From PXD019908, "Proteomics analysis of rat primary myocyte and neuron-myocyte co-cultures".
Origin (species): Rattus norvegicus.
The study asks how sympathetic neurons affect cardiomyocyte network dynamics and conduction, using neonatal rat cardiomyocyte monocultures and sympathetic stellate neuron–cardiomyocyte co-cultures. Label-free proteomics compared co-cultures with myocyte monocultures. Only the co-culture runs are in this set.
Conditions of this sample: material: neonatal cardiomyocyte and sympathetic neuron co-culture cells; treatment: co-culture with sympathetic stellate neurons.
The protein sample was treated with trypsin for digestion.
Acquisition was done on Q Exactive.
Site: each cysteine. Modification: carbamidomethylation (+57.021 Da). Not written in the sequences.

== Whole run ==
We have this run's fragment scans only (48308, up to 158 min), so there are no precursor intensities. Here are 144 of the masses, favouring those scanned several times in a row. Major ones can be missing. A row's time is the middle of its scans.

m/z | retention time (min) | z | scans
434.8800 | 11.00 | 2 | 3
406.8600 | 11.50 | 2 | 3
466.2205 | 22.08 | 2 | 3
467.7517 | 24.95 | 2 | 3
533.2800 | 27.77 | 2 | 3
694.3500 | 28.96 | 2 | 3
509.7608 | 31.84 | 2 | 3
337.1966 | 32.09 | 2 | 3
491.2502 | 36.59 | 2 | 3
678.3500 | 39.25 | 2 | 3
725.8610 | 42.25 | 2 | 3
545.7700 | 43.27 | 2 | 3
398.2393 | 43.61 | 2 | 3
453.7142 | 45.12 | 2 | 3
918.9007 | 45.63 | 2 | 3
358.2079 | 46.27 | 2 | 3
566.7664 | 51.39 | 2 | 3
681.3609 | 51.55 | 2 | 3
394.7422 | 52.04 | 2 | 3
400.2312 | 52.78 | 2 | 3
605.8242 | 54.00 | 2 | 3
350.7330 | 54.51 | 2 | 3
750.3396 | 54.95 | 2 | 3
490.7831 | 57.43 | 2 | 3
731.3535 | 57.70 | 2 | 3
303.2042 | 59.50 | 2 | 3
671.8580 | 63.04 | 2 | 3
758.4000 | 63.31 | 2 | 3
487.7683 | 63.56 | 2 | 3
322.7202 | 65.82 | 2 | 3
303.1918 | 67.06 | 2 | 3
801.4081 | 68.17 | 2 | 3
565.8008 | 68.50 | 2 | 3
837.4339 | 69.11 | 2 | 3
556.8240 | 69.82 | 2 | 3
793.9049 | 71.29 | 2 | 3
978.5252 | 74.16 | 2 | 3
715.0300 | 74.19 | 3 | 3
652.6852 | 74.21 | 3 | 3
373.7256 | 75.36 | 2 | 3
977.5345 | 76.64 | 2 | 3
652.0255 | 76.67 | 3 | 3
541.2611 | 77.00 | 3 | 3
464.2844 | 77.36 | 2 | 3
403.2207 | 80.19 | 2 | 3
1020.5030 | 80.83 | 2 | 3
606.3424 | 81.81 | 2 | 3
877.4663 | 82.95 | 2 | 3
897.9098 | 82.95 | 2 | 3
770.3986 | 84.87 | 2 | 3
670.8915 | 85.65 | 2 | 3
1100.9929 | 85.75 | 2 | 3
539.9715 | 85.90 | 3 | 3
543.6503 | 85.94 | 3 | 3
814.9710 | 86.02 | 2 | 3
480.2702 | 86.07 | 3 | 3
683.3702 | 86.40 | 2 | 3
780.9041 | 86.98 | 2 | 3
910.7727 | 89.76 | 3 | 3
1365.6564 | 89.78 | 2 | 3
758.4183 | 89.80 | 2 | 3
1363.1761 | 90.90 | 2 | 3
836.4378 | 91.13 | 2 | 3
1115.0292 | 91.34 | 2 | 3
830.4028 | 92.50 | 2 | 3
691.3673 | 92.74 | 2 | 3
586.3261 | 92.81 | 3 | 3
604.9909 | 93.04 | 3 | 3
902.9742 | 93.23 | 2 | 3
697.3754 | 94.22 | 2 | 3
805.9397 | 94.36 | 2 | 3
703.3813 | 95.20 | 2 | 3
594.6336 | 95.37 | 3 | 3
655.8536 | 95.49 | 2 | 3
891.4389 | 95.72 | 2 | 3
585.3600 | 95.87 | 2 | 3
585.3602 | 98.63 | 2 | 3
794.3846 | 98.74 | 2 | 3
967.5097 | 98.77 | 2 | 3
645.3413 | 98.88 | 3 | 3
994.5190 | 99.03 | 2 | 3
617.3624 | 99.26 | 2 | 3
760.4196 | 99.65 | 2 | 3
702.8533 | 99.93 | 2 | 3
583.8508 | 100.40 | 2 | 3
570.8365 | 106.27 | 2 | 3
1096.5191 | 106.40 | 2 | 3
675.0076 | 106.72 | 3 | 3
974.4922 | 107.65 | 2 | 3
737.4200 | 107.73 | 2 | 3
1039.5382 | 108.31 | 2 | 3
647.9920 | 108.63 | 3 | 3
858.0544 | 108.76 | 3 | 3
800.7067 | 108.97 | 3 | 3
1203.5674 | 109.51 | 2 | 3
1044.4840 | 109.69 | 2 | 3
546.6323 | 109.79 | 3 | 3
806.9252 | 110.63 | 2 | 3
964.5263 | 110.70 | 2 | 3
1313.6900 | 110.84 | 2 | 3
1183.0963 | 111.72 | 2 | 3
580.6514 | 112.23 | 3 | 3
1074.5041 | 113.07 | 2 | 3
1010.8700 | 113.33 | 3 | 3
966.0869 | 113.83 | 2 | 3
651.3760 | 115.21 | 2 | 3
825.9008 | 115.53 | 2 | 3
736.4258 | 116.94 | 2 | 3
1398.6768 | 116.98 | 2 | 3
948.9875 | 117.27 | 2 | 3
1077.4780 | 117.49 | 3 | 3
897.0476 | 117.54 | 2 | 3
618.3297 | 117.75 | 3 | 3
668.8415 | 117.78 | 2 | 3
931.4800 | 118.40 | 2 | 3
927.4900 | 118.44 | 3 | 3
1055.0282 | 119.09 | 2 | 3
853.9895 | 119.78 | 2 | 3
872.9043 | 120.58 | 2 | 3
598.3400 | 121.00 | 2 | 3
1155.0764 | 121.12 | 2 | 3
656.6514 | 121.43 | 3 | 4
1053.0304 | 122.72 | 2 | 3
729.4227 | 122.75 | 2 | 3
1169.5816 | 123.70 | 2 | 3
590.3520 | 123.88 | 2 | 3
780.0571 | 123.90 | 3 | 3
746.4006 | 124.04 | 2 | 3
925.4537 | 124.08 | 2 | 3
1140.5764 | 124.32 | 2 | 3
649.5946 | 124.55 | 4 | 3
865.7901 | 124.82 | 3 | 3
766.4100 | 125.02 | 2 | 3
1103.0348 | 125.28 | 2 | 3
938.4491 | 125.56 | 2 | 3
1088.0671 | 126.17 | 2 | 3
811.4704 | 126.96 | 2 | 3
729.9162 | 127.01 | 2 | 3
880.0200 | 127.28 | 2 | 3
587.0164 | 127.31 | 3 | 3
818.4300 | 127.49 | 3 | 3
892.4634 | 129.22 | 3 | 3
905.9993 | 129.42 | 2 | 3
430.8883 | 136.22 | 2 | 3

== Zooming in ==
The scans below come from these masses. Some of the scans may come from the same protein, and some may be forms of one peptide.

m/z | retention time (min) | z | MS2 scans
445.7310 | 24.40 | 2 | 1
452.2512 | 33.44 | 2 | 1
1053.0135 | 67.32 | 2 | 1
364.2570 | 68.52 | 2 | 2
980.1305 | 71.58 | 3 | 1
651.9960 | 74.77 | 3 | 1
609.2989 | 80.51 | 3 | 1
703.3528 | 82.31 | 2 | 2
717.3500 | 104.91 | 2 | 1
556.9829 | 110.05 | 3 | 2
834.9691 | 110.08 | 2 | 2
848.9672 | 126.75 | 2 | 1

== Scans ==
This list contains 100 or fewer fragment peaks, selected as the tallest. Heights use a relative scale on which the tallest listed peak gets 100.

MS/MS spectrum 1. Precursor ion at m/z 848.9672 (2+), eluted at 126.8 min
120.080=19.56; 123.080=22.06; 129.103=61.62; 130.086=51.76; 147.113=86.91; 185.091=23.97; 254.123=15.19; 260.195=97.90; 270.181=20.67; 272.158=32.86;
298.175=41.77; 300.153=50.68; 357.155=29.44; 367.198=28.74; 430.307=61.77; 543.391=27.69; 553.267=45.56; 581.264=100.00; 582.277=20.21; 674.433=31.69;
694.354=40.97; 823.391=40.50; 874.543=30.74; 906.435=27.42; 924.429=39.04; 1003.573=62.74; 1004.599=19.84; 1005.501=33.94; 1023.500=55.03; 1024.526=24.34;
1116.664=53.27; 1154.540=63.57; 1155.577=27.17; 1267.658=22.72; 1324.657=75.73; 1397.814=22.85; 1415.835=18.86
Assignments: 581.26 -> b6+ | 260.20 -> y2+ | 147.11 -> y1+ | 1324.66 -> b13+ | 1154.54 -> b11+ | 1003.57 -> y9+ | 430.31 -> y4+ | 129.10 -> y1-H2O+ | 1023.50 -> b10+ | 1116.66 -> y10+ | 130.09 -> y1-NH3+ | 300.15 -> b3+ | 553.27 -> a6+ | 694.35 -> b7+ | 823.39 -> b8+ | 924.43 -> b9+ | 1005.50 -> b10-H2O+ | 272.16 -> a3+ | 674.43 -> y6+ | 874.54 -> y8+ | 543.39 -> y5+ | 906.44 -> b9-H2O+ | 1267.66 -> b12+
Interpretation: [Formyl]-SALSGHLETVMLGLLK [65%]
Protein: Annexin A2 (Anxa2, Q07936), if the peptide is right

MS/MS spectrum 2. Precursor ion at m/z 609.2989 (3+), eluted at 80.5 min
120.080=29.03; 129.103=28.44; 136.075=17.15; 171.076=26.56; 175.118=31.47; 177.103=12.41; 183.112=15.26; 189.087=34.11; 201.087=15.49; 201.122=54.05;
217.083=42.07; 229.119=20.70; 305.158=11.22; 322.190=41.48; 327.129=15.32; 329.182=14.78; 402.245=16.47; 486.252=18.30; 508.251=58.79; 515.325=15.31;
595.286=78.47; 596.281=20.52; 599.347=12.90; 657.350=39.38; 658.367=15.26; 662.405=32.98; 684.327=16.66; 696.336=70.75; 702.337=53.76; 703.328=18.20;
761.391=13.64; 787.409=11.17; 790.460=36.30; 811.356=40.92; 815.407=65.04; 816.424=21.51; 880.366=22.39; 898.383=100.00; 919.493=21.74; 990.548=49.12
Assignments: 898.38 -> y8+ | 595.29 -> y5+ | 696.34 -> y6+ | 815.41 -> b7+ | 508.25 -> y4+ | 201.12 -> internal-IS | 702.34 -> b6+ | 217.08 -> b2+ | 322.19 -> y2+ | 811.36 -> y7+ | 189.09 -> a2+ | 175.12 -> y1+ | 120.08 -> imm F | 880.37 -> y8-H2O+ | 229.12 -> internal-DL | 684.33 -> b6-H2O+ | 183.11 -> internal-IS-H2O | 305.16 -> y2-NH3+
Interpretation: TDLEKDIISDTSGEFR [99%]
Protein: Annexin A2 (Anxa2, Q07936)

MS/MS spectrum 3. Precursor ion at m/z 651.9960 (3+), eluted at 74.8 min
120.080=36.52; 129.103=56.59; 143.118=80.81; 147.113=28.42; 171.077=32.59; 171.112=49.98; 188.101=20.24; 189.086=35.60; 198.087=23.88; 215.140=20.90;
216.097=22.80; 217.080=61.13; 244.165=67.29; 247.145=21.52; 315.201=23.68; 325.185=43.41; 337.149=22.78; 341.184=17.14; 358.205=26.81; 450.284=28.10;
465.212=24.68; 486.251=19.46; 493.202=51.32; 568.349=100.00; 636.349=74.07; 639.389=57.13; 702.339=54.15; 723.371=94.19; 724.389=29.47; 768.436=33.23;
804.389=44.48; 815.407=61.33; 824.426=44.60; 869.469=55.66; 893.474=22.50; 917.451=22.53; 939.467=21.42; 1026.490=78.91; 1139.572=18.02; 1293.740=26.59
Relative to scan 2, the neutral mass is about 128.09 Da heavier. The peaks in common include scan 2's b2+, b6+ and b7+. Moved by the same mass: that scan's y2+ to 450.28 (y3+ here), y4+ to 636.35 (y5+ here), y5+ to 723.37 (y6+ here), y6+ to 824.43 (y7+ here), y7+ to 939.47 (y8+ here).
Assignments: 723.37 -> y6+ | 1026.49 -> y9+ | 636.35 -> y5+ | 815.41 -> b7+ | 217.08 -> b2+ | 129.10 -> y1-H2O+ | 869.47 -> y15++ | 702.34 -> b6+ | 824.43 -> y7+ | 804.39 -> y14-NH3++ | 120.08 -> imm F | 189.09 -> a2+ | 147.11 -> y1+ | 450.28 -> y3+ | 939.47 -> y8+ | 1139.57 -> y10+
Interpretation: TDLEKDIISDTSGEFRK [99%]
Protein: Annexin A2 (Anxa2, Q07936)

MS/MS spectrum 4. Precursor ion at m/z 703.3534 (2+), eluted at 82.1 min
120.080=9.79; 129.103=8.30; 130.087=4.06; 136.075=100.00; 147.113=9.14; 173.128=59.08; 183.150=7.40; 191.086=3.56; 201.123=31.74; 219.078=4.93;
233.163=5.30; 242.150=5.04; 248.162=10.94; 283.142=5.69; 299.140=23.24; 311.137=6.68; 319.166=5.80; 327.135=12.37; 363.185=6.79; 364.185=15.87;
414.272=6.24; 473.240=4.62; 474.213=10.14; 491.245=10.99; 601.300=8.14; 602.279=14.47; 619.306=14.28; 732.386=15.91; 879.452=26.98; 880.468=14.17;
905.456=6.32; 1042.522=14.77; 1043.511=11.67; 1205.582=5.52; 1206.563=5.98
Assignments: 136.08 -> imm Y | 173.13 -> a2+ | 201.12 -> b2+ | 879.45 -> y7+ | 299.14 -> internal-YY-CO | 732.39 -> y6+ | 364.19 -> b3+ | 1042.52 -> y8+ | 602.28 -> y5-NH3+ | 619.31 -> y5+ | 327.14 -> internal-YY | 1043.51 -> b8+ | 491.25 -> y4+ | 248.16 -> y2+ | 474.21 -> y4-NH3+ | 120.08 -> imm F | 147.11 -> y1+ | 129.10 -> y1-H2O+ | 601.30 -> y5-H2O+ | 363.19 -> y3+ | 311.14 -> internal-YF | 283.14 -> internal-YF-CO | 1205.58 -> y9+ | 242.15 -> internal-IQ | 473.24 -> y4-H2O+ | 130.09 -> y1-NH3+
Interpretation: SLYYFIQQDTK [99%]
Protein: Annexin A2 (Anxa2, Q07936)

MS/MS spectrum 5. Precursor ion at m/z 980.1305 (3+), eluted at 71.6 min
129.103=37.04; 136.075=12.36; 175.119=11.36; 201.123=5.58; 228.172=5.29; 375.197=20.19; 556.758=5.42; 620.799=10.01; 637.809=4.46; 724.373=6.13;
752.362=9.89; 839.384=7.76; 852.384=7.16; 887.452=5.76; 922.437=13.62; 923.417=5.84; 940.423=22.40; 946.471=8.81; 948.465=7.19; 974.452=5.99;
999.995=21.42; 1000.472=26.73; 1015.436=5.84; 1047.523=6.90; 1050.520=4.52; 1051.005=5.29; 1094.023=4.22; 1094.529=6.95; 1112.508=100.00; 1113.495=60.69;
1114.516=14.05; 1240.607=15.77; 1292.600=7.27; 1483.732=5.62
Assignments: 1112.51 -> y9+ | 940.42 -> b9+ | 1000.00 -> y18++ | 375.20 -> y3+ | 1240.61 -> y10+ | 922.44 -> b9-H2O+ | 136.08 -> imm Y | 175.12 -> y1+ | 620.80 -> y10++ | 752.36 -> b7+ | 839.38 -> b8+ | 1292.60 -> b13+ | 852.38 -> y7+ | 1094.53 -> b21++ | 974.45 -> precursor-NH3+++ | 1015.44 -> y8+ | 1483.73 -> y13+ | 201.12 -> b2+ | 556.76 -> y9++ | 228.17 -> internal-VK | 1050.52 -> y19++ | 637.81 -> b13-H2O++ | 1094.02 -> y20++
Interpretation: LSLEGDHSTPPSAYGSVKPYTNFDAER [99%]
Protein: Annexin A2 (Anxa2, Q07936)

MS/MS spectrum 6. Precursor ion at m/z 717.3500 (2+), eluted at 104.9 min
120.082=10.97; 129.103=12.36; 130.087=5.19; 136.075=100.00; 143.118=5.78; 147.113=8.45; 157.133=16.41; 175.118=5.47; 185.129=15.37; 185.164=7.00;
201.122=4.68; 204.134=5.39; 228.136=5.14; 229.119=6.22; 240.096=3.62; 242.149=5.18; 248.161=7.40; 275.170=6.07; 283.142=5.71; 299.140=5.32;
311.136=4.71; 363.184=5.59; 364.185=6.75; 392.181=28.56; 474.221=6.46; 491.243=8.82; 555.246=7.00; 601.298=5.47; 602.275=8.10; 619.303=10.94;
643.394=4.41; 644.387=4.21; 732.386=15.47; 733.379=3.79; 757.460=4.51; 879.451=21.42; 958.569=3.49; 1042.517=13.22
Compared with scan 4, this peptide measures about 27.99 Da heavier. The peaks in common include scan 4's y1+, y2+, y3+, y4+, y5+, y6+, y7+ and y8+. Shifted by that mass: scan 4's b2+ to 229.12, b3+ to 392.18.
Assignments: 136.08 -> imm Y | 392.18 -> b3+ | 879.45 -> y7+ | 732.39 -> y6+ | 1042.52 -> y8+ | 129.10 -> y1-H2O+ | 120.08 -> imm F | 619.30 -> y5+ | 491.24 -> y4+ | 147.11 -> y1+ | 602.28 -> y5-NH3+ | 248.16 -> y2+ | 555.25 -> b4+ | 364.19 -> a3+ | 474.22 -> y4-NH3+ | 229.12 -> b2+ | 283.14 -> internal-YF-CO | 363.18 -> y3+ | 601.30 -> y5-H2O+ | 130.09 -> y1-NH3+ | 242.15 -> internal-IQ | 311.14 -> internal-YF | 201.12 -> a2+
Interpretation: [Formyl]-SLYYFIQQDTK [90%]
Protein: Annexin A2 (Anxa2, Q07936)

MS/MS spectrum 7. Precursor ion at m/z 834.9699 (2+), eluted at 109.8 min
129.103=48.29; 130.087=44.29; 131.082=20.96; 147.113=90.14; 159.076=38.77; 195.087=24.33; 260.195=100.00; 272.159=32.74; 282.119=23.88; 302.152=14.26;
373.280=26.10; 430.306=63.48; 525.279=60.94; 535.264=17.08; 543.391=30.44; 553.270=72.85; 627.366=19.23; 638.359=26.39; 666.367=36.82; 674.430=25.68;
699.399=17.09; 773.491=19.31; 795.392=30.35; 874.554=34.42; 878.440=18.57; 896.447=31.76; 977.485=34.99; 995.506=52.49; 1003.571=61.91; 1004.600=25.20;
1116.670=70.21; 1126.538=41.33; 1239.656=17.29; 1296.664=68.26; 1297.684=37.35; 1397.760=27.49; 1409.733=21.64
Assignments: 260.20 -> y2+ | 147.11 -> y1+ | 553.27 -> b6+ | 1116.67 -> y10+ | 1296.66 -> b13+ | 430.31 -> y4+ | 1003.57 -> y9+ | 525.28 -> a6+ | 995.51 -> b10+ | 129.10 -> y1-H2O+ | 130.09 -> y1-NH3+ | 1126.54 -> b11+ | 159.08 -> b2+ | 666.37 -> b7+ | 874.55 -> y8+ | 272.16 -> b3+ | 896.45 -> b9+ | 543.39 -> y5+ | 795.39 -> b8+ | 1397.76 -> y13+ | 638.36 -> a7+ | 373.28 -> y3+ | 674.43 -> y6+ | 195.09 -> internal-GH | 282.12 -> internal-SGH | 1409.73 -> b14+ | 131.08 -> a2+ | 773.49 -> y7+ | 627.37 -> y11++ | 878.44 -> b9-H2O+ | 1239.66 -> b12+ | 699.40 -> y13++ | 535.26 -> b6-H2O+ | 302.15 -> internal-MLG
Interpretation: SALSGHLETVMLGLLK [99%]
Protein: Annexin A2 (Anxa2, Q07936)

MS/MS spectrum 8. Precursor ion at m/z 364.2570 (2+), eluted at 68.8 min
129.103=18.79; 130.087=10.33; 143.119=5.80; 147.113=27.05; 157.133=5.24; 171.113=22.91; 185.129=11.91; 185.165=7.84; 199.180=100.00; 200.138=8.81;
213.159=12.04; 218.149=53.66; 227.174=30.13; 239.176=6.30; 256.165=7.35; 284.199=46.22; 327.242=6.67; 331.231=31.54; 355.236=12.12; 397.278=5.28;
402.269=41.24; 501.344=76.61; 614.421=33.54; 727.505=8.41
Assignments: 199.18 -> a2+ | 501.34 -> y5+ | 218.15 -> y2+ | 402.27 -> y4+ | 614.42 -> y6+ | 331.23 -> y3+ | 227.17 -> b2+ | 147.11 -> y1+ | 171.11 -> internal-VA | 129.10 -> y1-H2O+ | 355.24 -> internal-VALA | 213.16 -> internal-LV | 185.13 -> internal-AL | 130.09 -> y1-NH3+ | 200.14 -> y2-H2O+ | 727.51 -> precursor+ | 185.17 -> internal-LV-CO | 256.17 -> internal-ALA | 143.12 -> internal-VA-CO | 397.28 -> b4+ | 157.13 -> internal-AL-CO
Interpretation: LLVALAK [99%]
Protein: Annexin A2 (Anxa2, Q07936)

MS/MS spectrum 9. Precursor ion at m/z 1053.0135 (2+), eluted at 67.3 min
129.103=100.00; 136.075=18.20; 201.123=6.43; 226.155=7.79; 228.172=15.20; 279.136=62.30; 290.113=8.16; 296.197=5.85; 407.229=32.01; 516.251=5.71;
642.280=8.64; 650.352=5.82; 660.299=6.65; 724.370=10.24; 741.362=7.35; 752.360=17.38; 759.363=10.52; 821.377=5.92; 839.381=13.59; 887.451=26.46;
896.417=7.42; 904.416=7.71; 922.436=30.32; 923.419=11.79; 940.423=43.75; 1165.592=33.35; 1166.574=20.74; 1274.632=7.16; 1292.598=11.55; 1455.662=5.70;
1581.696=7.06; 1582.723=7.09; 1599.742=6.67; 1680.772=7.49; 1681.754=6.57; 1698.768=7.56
Relative to scan 5, the neutral mass is about 833.36 Da lighter. Shared peaks include that scan's b2+, b7+, b8+, b9+ and b13+.
Assignments: 279.14 -> y2+ | 940.42 -> b9+ | 1165.59 -> y11+ | 407.23 -> y3+ | 922.44 -> b9-H2O+ | 136.08 -> imm Y | 752.36 -> b7+ | 228.17 -> internal-VK | 839.38 -> b8+ | 1292.60 -> b13+ | 226.16 -> internal-KP | 1698.77 -> b17+ | 1680.77 -> b17-H2O+ | 896.42 -> y17++ | 1581.70 -> b16-H2O+ | 1599.74 -> b16+ | 201.12 -> b2+ | 821.38 -> b8-H2O+ | 296.20 -> b3-H2O+ | 650.35 -> y6+ | 1455.66 -> b14+
Interpretation: LSLEGDHSTPPSAYGSVKPY [99%]
Protein: Annexin A2 (Anxa2, Q07936)

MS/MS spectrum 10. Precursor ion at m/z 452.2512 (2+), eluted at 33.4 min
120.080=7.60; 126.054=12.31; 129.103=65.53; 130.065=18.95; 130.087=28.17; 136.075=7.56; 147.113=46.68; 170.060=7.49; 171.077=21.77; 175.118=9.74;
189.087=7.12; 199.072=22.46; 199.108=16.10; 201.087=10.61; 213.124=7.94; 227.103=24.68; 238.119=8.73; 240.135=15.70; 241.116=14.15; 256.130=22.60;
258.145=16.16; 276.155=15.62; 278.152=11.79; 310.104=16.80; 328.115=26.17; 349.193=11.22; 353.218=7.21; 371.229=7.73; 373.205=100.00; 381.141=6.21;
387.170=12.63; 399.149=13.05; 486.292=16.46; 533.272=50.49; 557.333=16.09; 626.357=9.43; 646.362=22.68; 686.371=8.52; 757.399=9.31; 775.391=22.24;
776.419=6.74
Assignments: 129.10 -> y1-H2O+ | 533.27 -> y5+ | 147.11 -> y1+ | 130.09 -> y1-NH3+ | 646.36 -> y6+ | 256.13 -> internal-PSA | 775.39 -> y7+ | 258.15 -> b2+ | 240.14 -> b2-H2O+ | 241.12 -> b2-NH3+ | 387.17 -> internal-PSAM | 278.15 -> y2+ | 349.19 -> y3+ | 626.36 -> b6+ | 757.40 -> b7+ | 238.12 -> internal-PSA-H2O | 371.23 -> b3+ | 353.22 -> b3-H2O+
Interpretation: KELPSAMK [99%]
Protein: Annexin A2 (Anxa2, Q07936)

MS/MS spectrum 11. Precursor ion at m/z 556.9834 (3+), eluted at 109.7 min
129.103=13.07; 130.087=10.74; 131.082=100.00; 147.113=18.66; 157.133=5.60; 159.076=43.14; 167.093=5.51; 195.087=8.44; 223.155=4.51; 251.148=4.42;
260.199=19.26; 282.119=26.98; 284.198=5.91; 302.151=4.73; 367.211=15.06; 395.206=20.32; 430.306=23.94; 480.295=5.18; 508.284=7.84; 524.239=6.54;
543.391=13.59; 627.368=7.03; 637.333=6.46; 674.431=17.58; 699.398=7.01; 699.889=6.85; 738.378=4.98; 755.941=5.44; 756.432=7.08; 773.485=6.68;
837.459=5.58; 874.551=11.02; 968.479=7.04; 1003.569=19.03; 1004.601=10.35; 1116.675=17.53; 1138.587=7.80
The same neutral mass as scan 7, at another charge and at about the same time. Recurring here: that scan's y4+, y5+, y6+, y7+, y8+, y10+, y11++ and y13++.
Assignments: 131.08 -> a2+ | 159.08 -> b2+ | 282.12 -> internal-SGH | 430.31 -> y4+ | 395.21 -> internal-LSGH | 260.20 -> y2+ | 147.11 -> y1+ | 674.43 -> y6+ | 1116.68 -> y10+ | 543.39 -> y5+ | 129.10 -> y1-H2O+ | 874.55 -> y8+ | 130.09 -> y1-NH3+ | 195.09 -> internal-GH | 627.37 -> y11++ | 699.40 -> y13++ | 773.49 -> y7+ | 284.20 -> internal-LGL | 167.09 -> internal-GH-CO | 755.94 -> y14++
Interpretation: SALSGHLETVMLGLLK [99%]
Protein: Annexin A2 (Anxa2, Q07936)

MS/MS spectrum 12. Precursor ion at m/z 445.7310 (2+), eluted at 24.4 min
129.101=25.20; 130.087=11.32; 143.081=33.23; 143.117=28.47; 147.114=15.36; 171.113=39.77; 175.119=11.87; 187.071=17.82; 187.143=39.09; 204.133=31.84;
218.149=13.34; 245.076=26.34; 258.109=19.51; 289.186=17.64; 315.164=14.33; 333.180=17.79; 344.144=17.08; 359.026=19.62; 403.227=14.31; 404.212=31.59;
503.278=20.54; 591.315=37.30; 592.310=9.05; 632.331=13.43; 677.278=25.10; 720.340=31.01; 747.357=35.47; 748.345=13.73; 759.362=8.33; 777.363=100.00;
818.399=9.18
Assignments: 777.36 -> y8+ | 171.11 -> b2+ | 591.32 -> y6+ | 143.08 -> internal-AA | 720.34 -> y7+ | 143.12 -> a2+ | 129.10 -> y1-H2O+ | 187.07 -> internal-GE | 289.19 -> y3+ | 147.11 -> y1+ | 403.23 -> y4+ | 218.15 -> y2+ | 130.09 -> y1-NH3+ | 759.36 -> y8-H2O+
Interpretation: LGESTNAAK [99%]
Protein: Sideroflexin-1 (Sfxn1, Q63965)

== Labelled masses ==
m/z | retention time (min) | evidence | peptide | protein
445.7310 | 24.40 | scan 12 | LGESTNAAK | Sfxn1
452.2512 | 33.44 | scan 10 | KELPSAMK | Anxa2
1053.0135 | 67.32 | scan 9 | LSLEGDHSTPPSAYGSVKPY | Anxa2
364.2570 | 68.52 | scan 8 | LLVALAK | Anxa2
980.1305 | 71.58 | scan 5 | LSLEGDHSTPPSAYGSVKPYTNFDAER | Anxa2
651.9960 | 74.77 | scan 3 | TDLEKDIISDTSGEFRK | Anxa2
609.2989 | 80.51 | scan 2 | TDLEKDIISDTSGEFR | Anxa2
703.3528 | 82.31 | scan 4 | SLYYFIQQDTK | Anxa2
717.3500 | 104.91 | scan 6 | [Formyl]-SLYYFIQQDTK | Anxa2
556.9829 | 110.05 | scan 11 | SALSGHLETVMLGLLK | Anxa2
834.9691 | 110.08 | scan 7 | SALSGHLETVMLGLLK | Anxa2
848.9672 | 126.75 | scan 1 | [Formyl]-SALSGHLETVMLGLLK (uncertain) | Anxa2, if the peptide is right

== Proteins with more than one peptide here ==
- Scans 2, 3, 4, 5, 6, 7, 8, 9, 10 and 11: 8 peptides of Annexin A2 (Anxa2, Q07936). These scans cover residues 11-37, 81-104, 153-176 and 314-324 of its 339 residues. Scan 1 may belong here too.